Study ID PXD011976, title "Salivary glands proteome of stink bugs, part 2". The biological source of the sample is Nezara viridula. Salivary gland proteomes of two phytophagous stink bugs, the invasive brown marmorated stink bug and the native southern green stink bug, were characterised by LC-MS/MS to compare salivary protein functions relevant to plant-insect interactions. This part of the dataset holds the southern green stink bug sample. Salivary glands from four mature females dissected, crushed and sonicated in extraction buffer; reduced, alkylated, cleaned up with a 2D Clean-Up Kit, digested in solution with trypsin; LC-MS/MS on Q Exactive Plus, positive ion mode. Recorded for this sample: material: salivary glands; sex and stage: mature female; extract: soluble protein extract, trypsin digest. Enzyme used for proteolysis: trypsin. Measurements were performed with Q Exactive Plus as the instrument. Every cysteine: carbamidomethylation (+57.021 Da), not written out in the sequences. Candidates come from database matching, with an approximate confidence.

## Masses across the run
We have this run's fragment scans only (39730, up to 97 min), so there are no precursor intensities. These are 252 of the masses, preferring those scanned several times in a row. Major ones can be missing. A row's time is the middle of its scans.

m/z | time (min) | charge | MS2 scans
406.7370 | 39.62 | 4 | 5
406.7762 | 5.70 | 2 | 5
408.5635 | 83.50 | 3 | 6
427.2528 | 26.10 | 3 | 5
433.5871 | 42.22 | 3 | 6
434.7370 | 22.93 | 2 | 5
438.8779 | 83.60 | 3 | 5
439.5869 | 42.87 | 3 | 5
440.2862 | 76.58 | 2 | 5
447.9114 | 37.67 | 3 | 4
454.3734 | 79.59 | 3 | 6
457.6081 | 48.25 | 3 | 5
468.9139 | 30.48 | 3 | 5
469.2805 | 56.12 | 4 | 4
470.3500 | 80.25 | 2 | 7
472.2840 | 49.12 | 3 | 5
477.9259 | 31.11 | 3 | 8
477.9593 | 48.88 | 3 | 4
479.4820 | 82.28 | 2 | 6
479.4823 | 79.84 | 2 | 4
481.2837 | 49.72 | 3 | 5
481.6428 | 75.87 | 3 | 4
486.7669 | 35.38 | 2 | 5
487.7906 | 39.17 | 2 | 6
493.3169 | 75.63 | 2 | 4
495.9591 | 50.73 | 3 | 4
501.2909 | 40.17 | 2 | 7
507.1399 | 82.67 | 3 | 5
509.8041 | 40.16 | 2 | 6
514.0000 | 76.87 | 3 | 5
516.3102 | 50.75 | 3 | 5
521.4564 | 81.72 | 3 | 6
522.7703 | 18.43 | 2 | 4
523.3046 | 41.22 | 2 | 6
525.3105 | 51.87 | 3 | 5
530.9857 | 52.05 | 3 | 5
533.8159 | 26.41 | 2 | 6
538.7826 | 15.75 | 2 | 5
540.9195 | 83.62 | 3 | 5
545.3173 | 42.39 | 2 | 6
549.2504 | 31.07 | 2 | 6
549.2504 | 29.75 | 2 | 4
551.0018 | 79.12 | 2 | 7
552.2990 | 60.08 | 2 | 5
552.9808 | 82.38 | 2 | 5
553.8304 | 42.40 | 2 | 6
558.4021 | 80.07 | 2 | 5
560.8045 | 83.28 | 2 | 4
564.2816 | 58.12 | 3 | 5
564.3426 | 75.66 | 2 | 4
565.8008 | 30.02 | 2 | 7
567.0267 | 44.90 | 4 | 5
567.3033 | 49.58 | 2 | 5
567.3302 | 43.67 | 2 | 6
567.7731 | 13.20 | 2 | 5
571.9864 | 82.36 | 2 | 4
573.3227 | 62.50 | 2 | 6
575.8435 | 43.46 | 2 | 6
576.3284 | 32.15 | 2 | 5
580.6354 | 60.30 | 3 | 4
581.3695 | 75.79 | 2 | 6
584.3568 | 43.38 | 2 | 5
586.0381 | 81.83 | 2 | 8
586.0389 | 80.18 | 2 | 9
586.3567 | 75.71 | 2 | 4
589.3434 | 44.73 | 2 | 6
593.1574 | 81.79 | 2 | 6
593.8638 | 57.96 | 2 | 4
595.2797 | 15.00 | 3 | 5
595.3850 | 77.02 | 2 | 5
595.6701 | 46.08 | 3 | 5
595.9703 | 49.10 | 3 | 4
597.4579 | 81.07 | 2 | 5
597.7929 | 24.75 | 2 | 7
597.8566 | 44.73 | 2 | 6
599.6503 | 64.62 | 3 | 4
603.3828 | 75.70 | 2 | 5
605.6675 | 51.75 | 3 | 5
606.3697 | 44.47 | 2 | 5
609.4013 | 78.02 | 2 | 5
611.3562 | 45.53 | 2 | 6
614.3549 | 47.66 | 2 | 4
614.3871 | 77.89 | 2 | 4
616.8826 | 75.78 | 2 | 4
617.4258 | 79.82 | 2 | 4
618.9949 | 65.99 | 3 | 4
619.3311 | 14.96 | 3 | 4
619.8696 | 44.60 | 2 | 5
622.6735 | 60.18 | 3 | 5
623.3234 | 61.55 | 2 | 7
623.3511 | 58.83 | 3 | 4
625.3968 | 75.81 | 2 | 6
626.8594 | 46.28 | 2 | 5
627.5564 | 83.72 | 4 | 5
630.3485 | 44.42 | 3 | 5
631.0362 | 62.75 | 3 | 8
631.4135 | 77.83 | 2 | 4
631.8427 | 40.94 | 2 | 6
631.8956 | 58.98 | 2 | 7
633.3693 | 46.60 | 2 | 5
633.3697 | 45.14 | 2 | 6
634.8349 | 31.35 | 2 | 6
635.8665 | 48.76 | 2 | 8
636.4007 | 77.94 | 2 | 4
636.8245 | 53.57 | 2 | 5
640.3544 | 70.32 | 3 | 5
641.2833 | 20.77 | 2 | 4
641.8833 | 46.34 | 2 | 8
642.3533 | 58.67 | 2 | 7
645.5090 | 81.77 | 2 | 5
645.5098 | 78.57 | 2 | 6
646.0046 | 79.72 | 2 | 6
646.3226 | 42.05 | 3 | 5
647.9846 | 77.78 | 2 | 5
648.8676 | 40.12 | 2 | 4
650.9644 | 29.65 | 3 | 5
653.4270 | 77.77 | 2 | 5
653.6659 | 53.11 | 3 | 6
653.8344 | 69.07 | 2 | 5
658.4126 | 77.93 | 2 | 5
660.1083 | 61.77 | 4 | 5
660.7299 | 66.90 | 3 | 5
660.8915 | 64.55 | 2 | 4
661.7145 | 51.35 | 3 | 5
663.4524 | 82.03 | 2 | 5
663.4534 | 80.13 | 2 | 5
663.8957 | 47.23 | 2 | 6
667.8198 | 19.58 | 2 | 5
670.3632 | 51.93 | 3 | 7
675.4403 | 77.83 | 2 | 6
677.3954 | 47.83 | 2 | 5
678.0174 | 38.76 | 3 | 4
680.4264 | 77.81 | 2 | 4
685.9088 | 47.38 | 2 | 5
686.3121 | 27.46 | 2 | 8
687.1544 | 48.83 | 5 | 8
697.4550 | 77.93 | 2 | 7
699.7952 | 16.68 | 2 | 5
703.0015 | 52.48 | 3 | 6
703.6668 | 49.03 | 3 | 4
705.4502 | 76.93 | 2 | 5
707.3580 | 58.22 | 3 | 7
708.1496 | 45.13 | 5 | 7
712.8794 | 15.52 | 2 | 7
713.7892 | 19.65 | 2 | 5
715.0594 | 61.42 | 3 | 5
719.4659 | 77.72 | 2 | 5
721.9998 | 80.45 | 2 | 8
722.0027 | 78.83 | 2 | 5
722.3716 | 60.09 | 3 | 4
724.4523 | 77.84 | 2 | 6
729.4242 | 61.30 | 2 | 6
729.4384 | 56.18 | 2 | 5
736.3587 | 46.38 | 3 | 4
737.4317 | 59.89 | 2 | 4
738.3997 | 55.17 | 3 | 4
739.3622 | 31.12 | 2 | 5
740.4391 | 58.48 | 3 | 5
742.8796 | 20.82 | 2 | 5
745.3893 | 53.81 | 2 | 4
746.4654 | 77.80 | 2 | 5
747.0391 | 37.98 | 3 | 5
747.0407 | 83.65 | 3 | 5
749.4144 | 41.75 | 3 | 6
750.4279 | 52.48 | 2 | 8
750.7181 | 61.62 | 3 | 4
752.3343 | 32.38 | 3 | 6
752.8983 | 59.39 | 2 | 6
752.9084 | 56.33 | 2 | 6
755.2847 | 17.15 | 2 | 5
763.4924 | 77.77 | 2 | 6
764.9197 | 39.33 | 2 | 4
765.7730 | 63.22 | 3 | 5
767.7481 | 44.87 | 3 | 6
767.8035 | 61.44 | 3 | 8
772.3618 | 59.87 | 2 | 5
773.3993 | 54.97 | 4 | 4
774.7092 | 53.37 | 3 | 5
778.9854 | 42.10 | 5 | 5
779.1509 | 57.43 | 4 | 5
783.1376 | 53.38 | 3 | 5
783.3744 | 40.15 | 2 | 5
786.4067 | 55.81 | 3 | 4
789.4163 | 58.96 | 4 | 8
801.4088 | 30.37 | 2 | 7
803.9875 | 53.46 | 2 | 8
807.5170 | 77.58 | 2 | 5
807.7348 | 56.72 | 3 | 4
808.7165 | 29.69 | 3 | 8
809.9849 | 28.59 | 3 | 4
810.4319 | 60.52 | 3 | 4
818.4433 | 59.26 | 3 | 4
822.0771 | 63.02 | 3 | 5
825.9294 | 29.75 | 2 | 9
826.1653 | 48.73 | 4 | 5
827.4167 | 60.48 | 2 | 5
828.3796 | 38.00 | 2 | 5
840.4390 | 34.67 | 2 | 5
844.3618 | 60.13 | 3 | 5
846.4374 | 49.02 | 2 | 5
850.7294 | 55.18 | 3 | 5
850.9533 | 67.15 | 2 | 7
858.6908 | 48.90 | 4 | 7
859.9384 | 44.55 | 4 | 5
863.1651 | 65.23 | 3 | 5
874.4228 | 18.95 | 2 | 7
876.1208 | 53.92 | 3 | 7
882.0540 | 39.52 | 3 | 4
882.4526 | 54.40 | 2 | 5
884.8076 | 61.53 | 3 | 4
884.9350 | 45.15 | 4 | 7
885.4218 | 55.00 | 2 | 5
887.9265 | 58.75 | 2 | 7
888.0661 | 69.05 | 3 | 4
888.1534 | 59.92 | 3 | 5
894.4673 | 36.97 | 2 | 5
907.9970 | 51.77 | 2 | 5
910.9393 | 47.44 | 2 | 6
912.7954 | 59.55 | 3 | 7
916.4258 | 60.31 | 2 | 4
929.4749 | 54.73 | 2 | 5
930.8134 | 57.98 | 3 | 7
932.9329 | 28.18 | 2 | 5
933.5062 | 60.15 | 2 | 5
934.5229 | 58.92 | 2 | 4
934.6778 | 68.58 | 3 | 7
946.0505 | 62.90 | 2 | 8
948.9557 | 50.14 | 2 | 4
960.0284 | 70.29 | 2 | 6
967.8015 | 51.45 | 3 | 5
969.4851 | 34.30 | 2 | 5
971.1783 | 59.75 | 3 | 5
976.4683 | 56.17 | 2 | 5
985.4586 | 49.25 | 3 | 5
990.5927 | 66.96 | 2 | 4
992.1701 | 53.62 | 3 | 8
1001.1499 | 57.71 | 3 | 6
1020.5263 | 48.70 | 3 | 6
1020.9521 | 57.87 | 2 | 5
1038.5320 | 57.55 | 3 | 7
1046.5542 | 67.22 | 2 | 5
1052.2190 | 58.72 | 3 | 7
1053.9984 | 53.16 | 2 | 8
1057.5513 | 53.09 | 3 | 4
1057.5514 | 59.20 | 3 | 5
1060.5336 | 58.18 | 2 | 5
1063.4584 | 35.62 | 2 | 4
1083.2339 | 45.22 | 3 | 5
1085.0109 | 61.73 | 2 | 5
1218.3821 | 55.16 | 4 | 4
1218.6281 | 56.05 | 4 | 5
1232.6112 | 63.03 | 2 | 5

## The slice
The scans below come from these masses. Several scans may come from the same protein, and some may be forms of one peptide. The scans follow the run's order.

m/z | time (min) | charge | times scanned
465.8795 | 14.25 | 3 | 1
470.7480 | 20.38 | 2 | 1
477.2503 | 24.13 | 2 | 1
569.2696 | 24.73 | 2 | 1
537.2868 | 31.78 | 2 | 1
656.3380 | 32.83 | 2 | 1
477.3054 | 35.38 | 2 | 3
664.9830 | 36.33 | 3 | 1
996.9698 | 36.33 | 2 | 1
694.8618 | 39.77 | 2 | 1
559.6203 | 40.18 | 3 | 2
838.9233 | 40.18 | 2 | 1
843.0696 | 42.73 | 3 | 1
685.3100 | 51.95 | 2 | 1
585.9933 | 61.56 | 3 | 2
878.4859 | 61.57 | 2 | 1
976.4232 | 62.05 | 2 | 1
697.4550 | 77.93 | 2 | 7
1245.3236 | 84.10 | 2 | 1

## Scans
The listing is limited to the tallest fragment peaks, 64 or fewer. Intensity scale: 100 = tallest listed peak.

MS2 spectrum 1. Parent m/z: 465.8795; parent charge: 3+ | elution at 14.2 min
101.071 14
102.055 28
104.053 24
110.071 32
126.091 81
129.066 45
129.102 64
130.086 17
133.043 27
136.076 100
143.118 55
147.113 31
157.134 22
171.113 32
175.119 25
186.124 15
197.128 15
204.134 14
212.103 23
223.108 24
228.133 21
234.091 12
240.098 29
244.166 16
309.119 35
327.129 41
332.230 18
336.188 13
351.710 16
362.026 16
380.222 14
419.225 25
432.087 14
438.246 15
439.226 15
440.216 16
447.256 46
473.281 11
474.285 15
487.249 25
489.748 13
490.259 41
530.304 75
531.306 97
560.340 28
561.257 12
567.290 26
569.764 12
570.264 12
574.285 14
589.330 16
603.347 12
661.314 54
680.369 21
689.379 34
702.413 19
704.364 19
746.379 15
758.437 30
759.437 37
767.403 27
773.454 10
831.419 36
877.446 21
Top candidate: EQCTGMEIDGKK, 98%
Protein: RRM domain-containing protein (NEZAVI_LOCUS12868, A0A9P0HM72)
Ions assigned:
imm(Q) 101.071
a1 102.055
imm(M) 104.053
y1-H2O 129.102
y1-NH3 130.086
imm(C(cam)) 133.043
y1 147.113
b2-H2O 240.098
y3 332.230
y6-H2O++ 336.188
y8++ 439.226
y4 447.256
y9++ 489.748
y5 560.340
y10-NH3++ 561.257
y10++ 569.764
y10++ iso1 570.264
y6 689.379
y8 877.446

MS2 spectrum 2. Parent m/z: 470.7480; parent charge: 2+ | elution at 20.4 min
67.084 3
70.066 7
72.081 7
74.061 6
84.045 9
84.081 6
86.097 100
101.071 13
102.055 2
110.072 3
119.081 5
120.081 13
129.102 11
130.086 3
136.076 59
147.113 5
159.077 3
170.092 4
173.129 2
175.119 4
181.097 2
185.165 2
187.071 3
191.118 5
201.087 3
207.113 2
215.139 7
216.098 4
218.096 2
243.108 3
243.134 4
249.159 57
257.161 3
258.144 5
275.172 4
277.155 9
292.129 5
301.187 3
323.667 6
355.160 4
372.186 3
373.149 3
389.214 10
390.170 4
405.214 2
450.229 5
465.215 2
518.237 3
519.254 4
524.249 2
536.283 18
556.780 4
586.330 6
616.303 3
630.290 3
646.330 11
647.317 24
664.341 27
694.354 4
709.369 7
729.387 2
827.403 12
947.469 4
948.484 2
Top candidate: LYQFNQK, 99%
Protein: Eukaryotic translation initiation factor 3 subunit K (NEZAVI_LOCUS6235, A0A9P0MIB3)
Ions assigned:
imm(Q-NH3) 84.045
imm(K-NH3) 84.081
imm(L/I) 86.097
imm(Q) 101.071
imm(F) 120.081
y1-H2O 129.102
y1-NH3 130.086
imm(Y) 136.076
y1 147.113
int. NQ 243.108
a2 249.159
y2-H2O 257.161
y2-NH3 258.144
y2 275.172
b2 277.155
int. YQ 292.129
y3-NH3 372.186
y3 389.214
b3 405.214
int. QFNQ 518.237
y4-NH3 519.254
y4 536.283
y5-NH3 647.317
y5 664.341
y6 827.403

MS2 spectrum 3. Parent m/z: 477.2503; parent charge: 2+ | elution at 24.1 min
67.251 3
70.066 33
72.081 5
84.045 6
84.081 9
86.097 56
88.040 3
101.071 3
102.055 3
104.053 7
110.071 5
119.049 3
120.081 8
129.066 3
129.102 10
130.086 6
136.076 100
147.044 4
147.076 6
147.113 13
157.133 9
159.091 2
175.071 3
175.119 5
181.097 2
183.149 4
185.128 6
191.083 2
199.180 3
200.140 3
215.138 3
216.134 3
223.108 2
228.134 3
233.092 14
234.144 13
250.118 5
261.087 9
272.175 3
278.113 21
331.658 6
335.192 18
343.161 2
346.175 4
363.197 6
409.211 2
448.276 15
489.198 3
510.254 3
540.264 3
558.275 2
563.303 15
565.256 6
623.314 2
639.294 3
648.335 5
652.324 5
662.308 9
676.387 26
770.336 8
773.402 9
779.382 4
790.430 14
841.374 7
Top candidate: YNLDITSK, 99%
Protein: Eukaryotic translation initiation factor 3 subunit K (NEZAVI_LOCUS6235, A0A9P0MIB3)
Ions assigned:
imm(K-NH3) 84.081
imm(L/I) 86.097
imm(D) 88.040
y1-H2O 129.102
y1-NH3 130.086
imm(Y) 136.076
y1 147.113
int. NL-CO 200.140
int. IT 215.138
y2-H2O 216.134
int. NL 228.134
y2 234.144
a2 250.118
b2-NH3 261.087
b2 278.113
y3 335.192
int. NLD 343.161
y4 448.276
b4-NH3 489.198
y5 563.303
y6 676.387
y7-NH3 773.402
y7 790.430
Likely co-fragmented peptide: IAMETFDK (2+, m/z 477.73): b2 185.128, y3 409.211, y4 510.254, y5 639.294, y6 770.336, y7 841.374

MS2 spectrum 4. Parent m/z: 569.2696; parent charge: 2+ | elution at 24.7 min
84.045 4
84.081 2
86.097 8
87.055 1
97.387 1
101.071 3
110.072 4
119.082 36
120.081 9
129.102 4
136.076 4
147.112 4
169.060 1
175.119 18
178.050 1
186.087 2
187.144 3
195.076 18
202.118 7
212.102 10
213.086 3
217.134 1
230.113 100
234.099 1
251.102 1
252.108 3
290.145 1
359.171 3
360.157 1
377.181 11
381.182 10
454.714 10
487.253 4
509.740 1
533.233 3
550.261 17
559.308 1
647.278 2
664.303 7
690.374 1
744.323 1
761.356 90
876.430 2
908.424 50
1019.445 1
Top candidate: none found

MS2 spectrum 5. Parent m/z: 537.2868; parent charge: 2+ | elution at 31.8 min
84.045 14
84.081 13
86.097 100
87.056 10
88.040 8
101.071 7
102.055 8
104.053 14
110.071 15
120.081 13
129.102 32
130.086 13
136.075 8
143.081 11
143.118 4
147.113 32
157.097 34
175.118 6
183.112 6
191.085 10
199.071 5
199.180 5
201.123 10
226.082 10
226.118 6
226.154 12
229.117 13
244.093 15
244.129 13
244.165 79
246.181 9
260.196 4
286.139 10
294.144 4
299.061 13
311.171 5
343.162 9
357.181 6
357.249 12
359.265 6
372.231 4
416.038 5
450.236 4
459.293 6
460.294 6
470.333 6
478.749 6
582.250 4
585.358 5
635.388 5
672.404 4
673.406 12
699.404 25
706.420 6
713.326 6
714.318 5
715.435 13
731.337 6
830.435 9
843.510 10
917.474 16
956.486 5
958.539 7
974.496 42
Top candidate: VGSMNDLLPK, 99%
Protein: Eukaryotic translation initiation factor 3 subunit K (NEZAVI_LOCUS6235, A0A9P0MIB3)
Ions assigned:
imm(K-NH3) 84.081
imm(L/I) 86.097
imm(N) 87.056
imm(D) 88.040
imm(M) 104.053
a2 129.102
y1-NH3 130.086
y1 147.113
b2 157.097
int. DL-CO 201.123
b3-H2O 226.118
y2-H2O 226.154
int. DL 229.117
b3 244.129
y2 244.165
int. NDL 343.162
y3 357.249
y8-H2O++ 450.236
y4 470.333
y9-H2O++ 478.749
y5 585.358
y6 699.404
y7 830.435
y8 917.474
y9-H2O 956.486
y9 974.496

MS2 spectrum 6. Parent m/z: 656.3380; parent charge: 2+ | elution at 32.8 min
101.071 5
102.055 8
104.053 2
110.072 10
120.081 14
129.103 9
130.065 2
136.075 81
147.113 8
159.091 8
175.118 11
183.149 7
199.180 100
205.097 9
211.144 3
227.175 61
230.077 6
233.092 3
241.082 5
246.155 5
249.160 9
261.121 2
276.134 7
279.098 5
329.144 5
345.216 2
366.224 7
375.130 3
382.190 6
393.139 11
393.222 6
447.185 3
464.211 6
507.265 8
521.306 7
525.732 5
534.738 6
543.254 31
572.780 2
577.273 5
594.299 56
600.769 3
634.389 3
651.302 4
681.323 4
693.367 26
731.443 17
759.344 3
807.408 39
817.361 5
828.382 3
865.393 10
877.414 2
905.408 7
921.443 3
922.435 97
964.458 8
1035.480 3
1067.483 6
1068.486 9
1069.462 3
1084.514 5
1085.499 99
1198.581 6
Top candidate: no confident match
Several fragments fit a peptide of similar m/z: LLYNNVSNFAR (2+, m/z 655.85): y1 175.118, b2 227.175, y2 246.155, y3 393.222, y4 507.265, y5 594.299, y6 693.367, y7 807.408, y9 1084.514

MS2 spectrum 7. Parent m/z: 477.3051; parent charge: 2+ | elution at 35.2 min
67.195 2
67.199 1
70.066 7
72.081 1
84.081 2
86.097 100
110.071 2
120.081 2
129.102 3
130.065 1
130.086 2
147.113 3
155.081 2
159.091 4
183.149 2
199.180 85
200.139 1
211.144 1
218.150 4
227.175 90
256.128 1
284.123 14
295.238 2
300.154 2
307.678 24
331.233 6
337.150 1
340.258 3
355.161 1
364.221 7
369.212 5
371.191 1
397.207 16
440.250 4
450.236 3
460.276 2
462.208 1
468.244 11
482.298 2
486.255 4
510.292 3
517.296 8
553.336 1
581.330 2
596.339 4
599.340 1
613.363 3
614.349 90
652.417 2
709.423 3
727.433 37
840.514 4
Top candidate: LILELPQK, 50%
Protein: C2H2-type domain-containing protein (NEZAVI_LOCUS6948, A0A9P0MFD8), if the peptide is right
Ions assigned:
imm(P) 70.066
imm(K-NH3) 84.081
imm(L/I) 86.097
y1-H2O 129.102
y1-NH3 130.086
y1 147.113
int. LP-CO 183.149
a2 199.180
int. LP 211.144
b2 227.175
y5++ 307.678
b3 340.258
y6++ 364.221
int. ELPQ 468.244
y5-H2O 596.339
y5 614.349
y6-H2O 709.423
y6 727.433
y7 840.514

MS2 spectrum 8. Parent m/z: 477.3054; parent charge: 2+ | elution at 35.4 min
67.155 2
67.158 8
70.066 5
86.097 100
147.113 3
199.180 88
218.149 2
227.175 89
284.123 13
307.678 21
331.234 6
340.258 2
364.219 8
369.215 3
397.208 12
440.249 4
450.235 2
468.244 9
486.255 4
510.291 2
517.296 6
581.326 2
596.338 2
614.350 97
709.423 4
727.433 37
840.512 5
Top candidate: LILELPQK, 65%
Protein: C2H2-type domain-containing protein (NEZAVI_LOCUS6948, A0A9P0MFD8), if the peptide is right
Ions assigned:
imm(P) 70.066
imm(L/I) 86.097
y1 147.113
a2 199.180
b2 227.175
y5++ 307.678
b3 340.258
y6++ 364.219
int. ELPQ 468.244
y5-H2O 596.338
y5 614.350
y6-H2O 709.423
y6 727.433
y7 840.512

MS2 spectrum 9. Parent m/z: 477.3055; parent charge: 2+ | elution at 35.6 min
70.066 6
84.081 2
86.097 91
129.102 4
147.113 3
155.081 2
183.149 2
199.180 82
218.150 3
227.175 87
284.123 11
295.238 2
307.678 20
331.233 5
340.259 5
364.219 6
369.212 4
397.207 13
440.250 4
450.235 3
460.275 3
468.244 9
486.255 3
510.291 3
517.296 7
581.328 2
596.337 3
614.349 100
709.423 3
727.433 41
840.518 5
Top candidate: LILELPQK, 70%
Protein: C2H2-type domain-containing protein (NEZAVI_LOCUS6948, A0A9P0MFD8), if the peptide is right
Ions assigned:
imm(P) 70.066
imm(K-NH3) 84.081
imm(L/I) 86.097
y1-H2O 129.102
y1 147.113
a2 199.180
b2 227.175
y5++ 307.678
b3 340.259
y6++ 364.219
int. ELPQ 468.244
y5-H2O 596.337
y5 614.349
y6-H2O 709.423
y6 727.433
y7 840.518

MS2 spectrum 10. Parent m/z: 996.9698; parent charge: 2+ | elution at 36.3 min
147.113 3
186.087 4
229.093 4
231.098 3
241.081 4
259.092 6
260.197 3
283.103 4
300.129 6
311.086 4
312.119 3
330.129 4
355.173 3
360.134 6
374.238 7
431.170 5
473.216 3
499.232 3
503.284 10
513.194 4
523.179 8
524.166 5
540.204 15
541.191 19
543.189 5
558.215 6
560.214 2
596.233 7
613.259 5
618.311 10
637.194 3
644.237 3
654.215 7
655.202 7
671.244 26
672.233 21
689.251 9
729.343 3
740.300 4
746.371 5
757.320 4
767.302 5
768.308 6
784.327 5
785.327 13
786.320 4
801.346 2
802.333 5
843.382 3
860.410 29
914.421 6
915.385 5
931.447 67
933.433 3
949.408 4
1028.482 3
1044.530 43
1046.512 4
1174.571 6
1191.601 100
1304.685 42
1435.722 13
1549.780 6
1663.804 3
Top candidate: EEANNMIFIANQDENIK, 99%
Protein: Eukaryotic translation initiation factor 3 subunit K (NEZAVI_LOCUS6235, A0A9P0MIB3)
Ions assigned:
y1 147.113
int. AN 186.087
int. NN 229.093
a2 231.098
b2-H2O 241.081
b2 259.092
y2 260.197
int. ANN 300.129
b3-H2O 312.119
b3 330.129
int. NNM 360.134
y3 374.238
int. ANNM 431.170
int. NNMI 473.216
y4 503.284
b5-H2O 540.204
b5-NH3 541.191
b5 558.215
y5 618.311
b6-H2O 671.244
b6-NH3 672.233
b6 689.251
y6-NH3 729.343
y6 746.371
b7-H2O 784.327
b7 802.333
y7-NH3 843.382
y7 860.410
y8-NH3 914.421
y8 931.447
b8 949.408
y9 1044.530
y10-NH3 1174.571
y10 1191.601
y11 1304.685
y12 1435.722
y13 1549.780
y14 1663.804

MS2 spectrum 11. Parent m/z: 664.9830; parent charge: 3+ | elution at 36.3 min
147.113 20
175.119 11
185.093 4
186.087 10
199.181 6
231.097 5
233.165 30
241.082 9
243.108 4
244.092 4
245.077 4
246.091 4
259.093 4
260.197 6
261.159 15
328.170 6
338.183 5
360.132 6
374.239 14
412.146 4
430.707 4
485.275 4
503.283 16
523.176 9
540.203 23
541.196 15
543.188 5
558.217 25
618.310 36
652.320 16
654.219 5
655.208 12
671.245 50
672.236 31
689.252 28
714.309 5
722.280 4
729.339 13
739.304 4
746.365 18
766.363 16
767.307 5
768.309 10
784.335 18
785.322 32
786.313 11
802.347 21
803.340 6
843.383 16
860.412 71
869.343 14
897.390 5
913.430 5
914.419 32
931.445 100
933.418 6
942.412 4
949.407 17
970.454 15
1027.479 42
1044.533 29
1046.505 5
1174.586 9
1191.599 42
The same neutral mass as scan 10, at another charge and at about the same time. The peaks in common include that scan's y3, y4, y5, y6, y7, y8, y9 and y10.
Top candidate: EEANNMIFIANQDENIK, 99%
Protein: Eukaryotic translation initiation factor 3 subunit K (NEZAVI_LOCUS6235, A0A9P0MIB3)
Ions assigned:
y1 147.113
int. AN 186.087
a2 231.097
int. IF-CO 233.165
b2-H2O 241.082
int. NQ 243.108
int. QD 244.092
int. DE 245.077
int. NM 246.091
b2 259.093
y2 260.197
int. IF 261.159
int. NNM 360.132
y3 374.239
y7++ 430.707
y4-H2O 485.275
y4 503.283
b5-H2O 540.203
b5 558.217
y5 618.310
b6-H2O 671.245
b6-NH3 672.236
b6 689.252
y6-NH3 729.339
y6 746.365
b7-H2O 784.335
b7-NH3 785.322
b7 802.347
y7-NH3 843.383
y7 860.412
y8-H2O 913.430
y8-NH3 914.419
y8 931.445
b8 949.407
y9 1044.533
y10-NH3 1174.586
y10 1191.599

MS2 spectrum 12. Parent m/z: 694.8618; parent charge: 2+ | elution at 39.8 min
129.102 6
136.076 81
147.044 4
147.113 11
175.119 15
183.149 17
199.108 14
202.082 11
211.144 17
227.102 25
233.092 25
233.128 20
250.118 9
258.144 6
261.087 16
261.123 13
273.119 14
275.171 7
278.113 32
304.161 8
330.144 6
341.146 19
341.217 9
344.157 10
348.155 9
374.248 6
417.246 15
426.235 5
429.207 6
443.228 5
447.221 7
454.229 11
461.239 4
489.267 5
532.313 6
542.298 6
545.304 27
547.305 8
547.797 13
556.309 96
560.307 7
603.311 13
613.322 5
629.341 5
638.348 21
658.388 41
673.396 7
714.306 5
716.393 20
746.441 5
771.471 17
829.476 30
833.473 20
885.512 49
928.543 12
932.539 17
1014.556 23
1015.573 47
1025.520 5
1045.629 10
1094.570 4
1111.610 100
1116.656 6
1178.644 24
Top candidate: YNPENLLQLER, 99%
Protein: Eukaryotic translation initiation factor 3 subunit K (NEZAVI_LOCUS6235, A0A9P0MIB3)
Ions assigned:
imm(Y) 136.076
y1 175.119
int. PE-CO 199.108
int. PE 227.102
a2 250.118
b2-NH3 261.087
b2 278.113
y2 304.161
int. NPE 341.146
int. NLL 341.217
y3 417.246
int. PENL 454.229
y4 545.304
y9-H2O++ 547.305
y9-NH3++ 547.797
y9++ 556.309
y5 658.388
b6-NH3 714.306
y6 771.471
y7 885.512
y8 1014.556
y9 1111.610
Likely co-fragmented peptide: LPYSVLINDVQK (2+, m/z 694.89): y1 147.113, b2 211.144, y2 275.171, b4 461.239, y4 489.267, b5 560.307, y5 603.311, b6 673.396, y6 716.393, y7 829.476, y8 928.543, y9 1015.573, y10 1178.644

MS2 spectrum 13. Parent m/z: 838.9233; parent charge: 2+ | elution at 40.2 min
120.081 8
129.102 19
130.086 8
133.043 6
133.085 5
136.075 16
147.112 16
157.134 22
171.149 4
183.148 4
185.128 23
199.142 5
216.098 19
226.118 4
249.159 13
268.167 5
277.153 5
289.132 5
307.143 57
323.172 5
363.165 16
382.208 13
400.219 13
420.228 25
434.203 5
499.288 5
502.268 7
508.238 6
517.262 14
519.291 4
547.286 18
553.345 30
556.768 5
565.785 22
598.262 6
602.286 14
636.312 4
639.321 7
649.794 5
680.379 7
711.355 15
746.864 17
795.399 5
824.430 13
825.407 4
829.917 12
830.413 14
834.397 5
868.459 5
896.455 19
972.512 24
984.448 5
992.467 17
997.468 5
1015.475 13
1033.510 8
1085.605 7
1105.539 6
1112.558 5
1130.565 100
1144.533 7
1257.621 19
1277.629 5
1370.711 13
Top candidate: ALTNFPHTDFILCK, 99%
Protein: Eukaryotic translation initiation factor 3 subunit K (NEZAVI_LOCUS6235, A0A9P0MIB3)
Ions assigned:
imm(F) 120.081
y1-H2O 129.102
y1-NH3 130.086
imm(C(cam)) 133.043
y1 147.112
a2 157.134
b2 185.128
int. TN 216.098
b3-H2O 268.167
y2-H2O 289.132
y2 307.143
int. TNF 363.165
b4-H2O 382.208
b4 400.219
y3 420.228
y8++ 517.262
a5 519.291
b5 547.286
y9++ 565.785
int. PHTDF 598.262
y10++ 639.321
y5 680.379
y12++ 746.864
y6 795.399
precursor-H2O++ 829.917
precursor-NH3++ 830.413
y7 896.455
b9 997.468
y8 1033.510
y9-H2O 1112.558
y9 1130.565
b10 1144.533
b11 1257.621
y10 1277.629
b12 1370.711

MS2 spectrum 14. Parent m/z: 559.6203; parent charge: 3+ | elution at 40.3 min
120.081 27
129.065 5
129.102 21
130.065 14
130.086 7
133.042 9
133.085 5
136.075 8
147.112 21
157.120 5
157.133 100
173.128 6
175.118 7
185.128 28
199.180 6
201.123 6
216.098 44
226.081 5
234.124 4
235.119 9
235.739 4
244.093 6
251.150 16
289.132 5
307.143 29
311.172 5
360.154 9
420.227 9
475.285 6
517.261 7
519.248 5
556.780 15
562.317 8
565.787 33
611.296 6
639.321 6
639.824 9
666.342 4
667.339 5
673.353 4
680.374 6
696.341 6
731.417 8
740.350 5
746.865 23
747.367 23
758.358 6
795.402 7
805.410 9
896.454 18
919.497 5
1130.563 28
Same neutral mass as scan 13, at another charge and at about the same time. Shared peaks include that scan's y5, y6, y7, y8++, y9, y9++, y10++ and y12++.
Top candidate: ALTNFPHTDFILCK, 99%
Protein: Eukaryotic translation initiation factor 3 subunit K (NEZAVI_LOCUS6235, A0A9P0MIB3)
Ions assigned:
imm(F) 120.081
y1-H2O 129.102
y1-NH3 130.086
imm(C(cam)) 133.042
y1 147.112
a2 157.133
b2 185.128
int. TN 216.098
int. PH 235.119
y2-H2O 289.132
y2 307.143
y3 420.227
y8++ 517.261
y9-H2O++ 556.780
y9++ 565.787
y10++ 639.321
y10++ iso1 639.824
y5 680.374
y11++ 696.341
y12++ 746.865
y12++ iso1 747.367
y6 795.402
y7 896.454
y9 1130.563

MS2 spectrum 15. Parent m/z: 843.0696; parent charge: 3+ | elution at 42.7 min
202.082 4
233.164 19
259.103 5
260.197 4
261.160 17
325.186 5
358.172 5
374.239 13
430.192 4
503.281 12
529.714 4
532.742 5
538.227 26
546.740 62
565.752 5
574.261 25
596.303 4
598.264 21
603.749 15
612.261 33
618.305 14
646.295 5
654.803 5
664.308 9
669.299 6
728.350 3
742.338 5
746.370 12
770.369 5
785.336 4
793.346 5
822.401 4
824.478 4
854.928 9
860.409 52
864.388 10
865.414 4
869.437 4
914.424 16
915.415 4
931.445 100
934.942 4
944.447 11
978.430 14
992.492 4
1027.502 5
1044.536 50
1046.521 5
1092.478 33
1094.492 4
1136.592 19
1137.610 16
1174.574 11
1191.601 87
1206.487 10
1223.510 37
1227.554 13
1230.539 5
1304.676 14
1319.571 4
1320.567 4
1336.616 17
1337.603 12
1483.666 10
Compared with scan 11, this peptide measures about 534.26 Da heavier. The peaks in common include that scan's y3, y4, y5, y6, y7, y8, y9 and y10. Moved by the same mass: scan 11's b2 to 793.346 (b6 here), b5 to 1092.478 (b9 here), b6 to 1223.510 (b10 here), b8 to 1483.666 (b12 here).
Top candidate: YGWKEEANNMIFIANQDENIK, 99%
Protein: Eukaryotic translation initiation factor 3 subunit K (NEZAVI_LOCUS6235, A0A9P0MIB3)
Ions assigned:
int. IF-CO 233.164
y2 260.197
int. IF 261.160
y3 374.239
y4 503.281
b9-NH3++ 538.227
b9++ 546.740
y10++ 596.303
b10-NH3++ 603.749
b10++ 612.261
y5 618.305
b5-H2O 646.295
b5 664.308
y6-H2O 728.350
b12++ 742.338
y6 746.370
b6 793.346
y7 860.409
b7 864.388
y8-NH3 914.424
y8 931.445
b8 978.430
y9-NH3 1027.502
y9 1044.536
b9 1092.478
y10-NH3 1174.574
y10 1191.601
b10-NH3 1206.487
b10 1223.510
y11 1304.676
b11-NH3 1319.571
b11-NH3 iso1 1320.567
b12 1483.666

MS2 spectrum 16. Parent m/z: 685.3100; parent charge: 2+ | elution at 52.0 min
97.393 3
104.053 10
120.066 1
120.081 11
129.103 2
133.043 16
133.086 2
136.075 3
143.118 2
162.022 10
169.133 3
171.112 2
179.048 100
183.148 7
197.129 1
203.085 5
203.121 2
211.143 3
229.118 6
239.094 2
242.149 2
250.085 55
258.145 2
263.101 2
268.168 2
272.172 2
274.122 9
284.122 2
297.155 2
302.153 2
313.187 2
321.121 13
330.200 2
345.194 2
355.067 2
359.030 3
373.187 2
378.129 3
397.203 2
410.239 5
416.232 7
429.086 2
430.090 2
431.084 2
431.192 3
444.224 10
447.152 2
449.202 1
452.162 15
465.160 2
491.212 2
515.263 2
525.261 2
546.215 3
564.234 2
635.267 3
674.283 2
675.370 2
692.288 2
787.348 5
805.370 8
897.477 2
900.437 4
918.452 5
Top candidate: IDFDSVAGIMAAC, 99%
Protein: Eukaryotic translation initiation factor 3 subunit K (NEZAVI_LOCUS6235, A0A9P0MIB3)
Ions assigned:
imm(M) 104.053
imm(F) 120.081
imm(C(cam)) 133.043
int. VA-CO 143.118
int. VA 171.112
y1 179.048
int. MA 203.085
b2 229.118
int. AGI 242.149
y2 250.085
int. SVA 258.145
int. DF 263.101
int. MAA 274.122
int. GIM 302.153
y3 321.121
int. AGIM 373.187
int. DFD 378.129
int. FDSV 449.202
y4 452.162
int. DFDS 465.160
b4 491.212
b8 805.370
b9-H2O 900.437
b9 918.452

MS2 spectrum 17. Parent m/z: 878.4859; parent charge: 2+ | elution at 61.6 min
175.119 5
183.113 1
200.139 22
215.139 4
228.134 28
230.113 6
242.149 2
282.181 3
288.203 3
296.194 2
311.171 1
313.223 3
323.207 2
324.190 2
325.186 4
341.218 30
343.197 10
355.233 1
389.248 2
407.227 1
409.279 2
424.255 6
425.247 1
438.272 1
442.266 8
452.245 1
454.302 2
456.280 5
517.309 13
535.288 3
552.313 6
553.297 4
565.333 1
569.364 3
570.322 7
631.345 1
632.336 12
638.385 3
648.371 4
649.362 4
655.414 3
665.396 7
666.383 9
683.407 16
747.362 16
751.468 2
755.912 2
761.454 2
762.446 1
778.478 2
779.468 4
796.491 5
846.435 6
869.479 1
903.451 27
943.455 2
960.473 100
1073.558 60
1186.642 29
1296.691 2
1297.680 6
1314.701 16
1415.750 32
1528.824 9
Top candidate: NLLTQLLGGVDDQTLR, 99%
Protein: Eukaryotic translation initiation factor 3 subunit K (NEZAVI_LOCUS6235, A0A9P0MIB3)
Ions assigned:
y1 175.119
a2 200.139
int. LT 215.139
b2 228.134
int. TQ 230.113
int. QL 242.149
y2 288.203
a3 313.223
b3-H2O 323.207
b3-NH3 324.190
int. LTQ-H2O 325.186
b3 341.218
int. LTQ 343.197
int. QLL 355.233
y3 389.248
b4-H2O 424.255
b4 442.266
int. LLTQ 456.280
y4 517.309
b5-H2O 552.313
b5-NH3 553.297
b5 570.322
y5 632.336
a6 655.414
b6-H2O 665.396
b6-NH3 666.383
b6 683.407
y6 747.362
y14-H2O++ 755.912
b7-H2O 778.478
b7-NH3 779.468
b7 796.491
y7 846.435
precursor-H2O++ 869.479
y8 903.451
y9-NH3 943.455
y9 960.473
y10 1073.558
y11 1186.642
y12-H2O 1296.691
y12-NH3 1297.680
y12 1314.701
y13 1415.750
y14 1528.824

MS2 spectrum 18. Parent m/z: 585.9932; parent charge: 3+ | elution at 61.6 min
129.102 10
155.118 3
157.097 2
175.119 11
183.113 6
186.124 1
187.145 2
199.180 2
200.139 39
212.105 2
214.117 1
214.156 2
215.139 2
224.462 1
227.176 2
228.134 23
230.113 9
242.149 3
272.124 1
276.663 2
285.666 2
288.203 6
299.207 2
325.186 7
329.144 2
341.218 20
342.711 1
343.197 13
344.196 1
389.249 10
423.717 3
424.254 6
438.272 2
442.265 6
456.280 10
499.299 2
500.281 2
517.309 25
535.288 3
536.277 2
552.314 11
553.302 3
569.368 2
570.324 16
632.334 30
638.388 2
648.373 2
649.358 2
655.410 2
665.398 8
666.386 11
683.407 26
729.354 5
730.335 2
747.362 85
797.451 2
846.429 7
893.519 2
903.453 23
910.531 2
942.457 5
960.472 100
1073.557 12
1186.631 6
Same neutral mass as scan 17, in a different charge state and at about the same time. Recurring here: scan 17's y4, y5, y6, y7, y8, y9, y10 and y11.
Top candidate: NLLTQLLGGVDDQTLR, 99%
Protein: Eukaryotic translation initiation factor 3 subunit K (NEZAVI_LOCUS6235, A0A9P0MIB3)
Ions assigned:
int. GV-CO 129.102
int. GV 157.097
y1 175.119
y3-H2O++ 186.124
int. LT-CO 187.145
int. LL-CO 199.180
a2 200.139
int. GGV 214.117
int. QL-CO 214.156
int. LT 215.139
int. LL 227.176
b2 228.134
int. TQ 230.113
int. QL 242.149
int. GVD 272.124
y2 288.203
int. LTQ-H2O 325.186
int. GGVD 329.144
b3 341.218
int. LTQ 343.197
y3 389.249
y7++ 423.717
b4-H2O 424.254
b4 442.265
int. LLTQ 456.280
y4-H2O 499.299
y4-NH3 500.281
y4 517.309
b5-H2O 552.314
b5-NH3 553.302
b5 570.324
y5 632.334
a6 655.410
b6-H2O 665.398
b6-NH3 666.386
b6 683.407
y6-H2O 729.354
y6-NH3 730.335
y6 747.362
y7 846.429
y8 903.453
b9 910.531
y9-H2O 942.457
y9 960.472
y10 1073.557
y11 1186.631

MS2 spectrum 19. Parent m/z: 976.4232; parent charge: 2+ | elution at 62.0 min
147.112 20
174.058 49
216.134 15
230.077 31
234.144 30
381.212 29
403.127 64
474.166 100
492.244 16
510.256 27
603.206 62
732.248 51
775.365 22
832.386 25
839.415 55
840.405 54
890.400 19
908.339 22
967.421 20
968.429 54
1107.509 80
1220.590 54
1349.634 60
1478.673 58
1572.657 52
Top candidate: [Acetyl]-MDNAEEIMHSLEEFSK, 99%
Protein: Serine/threonine-protein phosphatase 4 regulatory subunit 2 (NEZAVI_LOCUS2460, A0A9P0GXH6)
Ions assigned:
y1 147.112
b1 174.058
y2-H2O 216.134
int. DN 230.077
y2 234.144
y3 381.212
b3 403.127
b4 474.166
y4-H2O 492.244
y4 510.256
b5 603.206
b6 732.248
y13++ 775.365
y14++ 832.386
y7 839.415
precursor-H2O++ 967.421
y9 1107.509
y10 1220.590
y11 1349.634
y12 1478.673

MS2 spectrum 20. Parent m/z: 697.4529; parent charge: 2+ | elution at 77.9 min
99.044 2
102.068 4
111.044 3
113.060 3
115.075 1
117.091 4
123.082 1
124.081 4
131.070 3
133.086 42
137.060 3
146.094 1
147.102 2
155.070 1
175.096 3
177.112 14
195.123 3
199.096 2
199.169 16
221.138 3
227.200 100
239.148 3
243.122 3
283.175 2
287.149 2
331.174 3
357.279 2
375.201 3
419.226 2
Top candidate: unidentified

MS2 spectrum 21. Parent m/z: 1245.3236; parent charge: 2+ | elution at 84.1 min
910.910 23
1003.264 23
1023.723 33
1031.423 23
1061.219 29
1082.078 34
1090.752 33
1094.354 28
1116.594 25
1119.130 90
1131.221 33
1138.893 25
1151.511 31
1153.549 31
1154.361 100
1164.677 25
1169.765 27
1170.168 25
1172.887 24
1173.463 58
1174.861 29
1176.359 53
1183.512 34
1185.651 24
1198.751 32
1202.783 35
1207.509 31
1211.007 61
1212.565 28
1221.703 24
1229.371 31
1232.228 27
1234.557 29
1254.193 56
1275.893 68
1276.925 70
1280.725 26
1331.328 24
Top candidate: unidentified

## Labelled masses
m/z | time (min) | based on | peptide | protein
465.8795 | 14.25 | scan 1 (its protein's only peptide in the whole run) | EQCTGMEIDGKK | RRM domain-containing protein (A0A9P0HM72) (rests on one peptide)
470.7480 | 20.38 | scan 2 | LYQFNQK | Eukaryotic translation initiation factor 3 subunit K (A0A9P0MIB3)
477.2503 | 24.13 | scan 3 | YNLDITSK | Eukaryotic translation initiation factor 3 subunit K (A0A9P0MIB3)
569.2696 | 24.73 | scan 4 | no label | -
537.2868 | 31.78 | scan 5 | VGSMNDLLPK | Eukaryotic translation initiation factor 3 subunit K (A0A9P0MIB3)
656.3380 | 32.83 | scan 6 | no label | -
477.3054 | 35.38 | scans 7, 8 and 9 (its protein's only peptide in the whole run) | LILELPQK (uncertain) | C2H2-type domain-containing protein (A0A9P0MFD8), if the peptide is right (rests on one peptide)
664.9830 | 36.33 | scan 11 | EEANNMIFIANQDENIK | Eukaryotic translation initiation factor 3 subunit K (A0A9P0MIB3)
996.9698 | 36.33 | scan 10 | EEANNMIFIANQDENIK | Eukaryotic translation initiation factor 3 subunit K (A0A9P0MIB3)
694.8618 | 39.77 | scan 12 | YNPENLLQLER | Eukaryotic translation initiation factor 3 subunit K (A0A9P0MIB3)
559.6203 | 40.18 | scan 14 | ALTNFPHTDFILCK | Eukaryotic translation initiation factor 3 subunit K (A0A9P0MIB3)
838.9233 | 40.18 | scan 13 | ALTNFPHTDFILCK | Eukaryotic translation initiation factor 3 subunit K (A0A9P0MIB3)
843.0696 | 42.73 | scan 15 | YGWKEEANNMIFIANQDENIK | Eukaryotic translation initiation factor 3 subunit K (A0A9P0MIB3)
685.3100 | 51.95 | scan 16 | IDFDSVAGIMAAC | Eukaryotic translation initiation factor 3 subunit K (A0A9P0MIB3)
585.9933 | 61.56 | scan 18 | NLLTQLLGGVDDQTLR | Eukaryotic translation initiation factor 3 subunit K (A0A9P0MIB3)
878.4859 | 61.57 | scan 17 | NLLTQLLGGVDDQTLR | Eukaryotic translation initiation factor 3 subunit K (A0A9P0MIB3)
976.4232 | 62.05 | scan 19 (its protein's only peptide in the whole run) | [Acetyl]-MDNAEEIMHSLEEFSK | Serine/threonine-protein phosphatase 4 regulatory subunit 2 (A0A9P0GXH6) (rests on one peptide)
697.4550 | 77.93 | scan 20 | probably an ethoxylated polymer, one of a series with steps of C2H4O | -
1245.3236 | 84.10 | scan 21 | no label | -

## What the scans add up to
- Scans 2, 3, 5, 10, 11, 12, 13, 14, 15, 16, 17 and 18: 9 peptides of Eukaryotic translation initiation factor 3 subunit K (NEZAVI_LOCUS6235, A0A9P0MIB3). These scans cover residues 19-29, 51-65, 70-83, 118-127, 156-171, 177-197 and 205-217 of its 218 residues.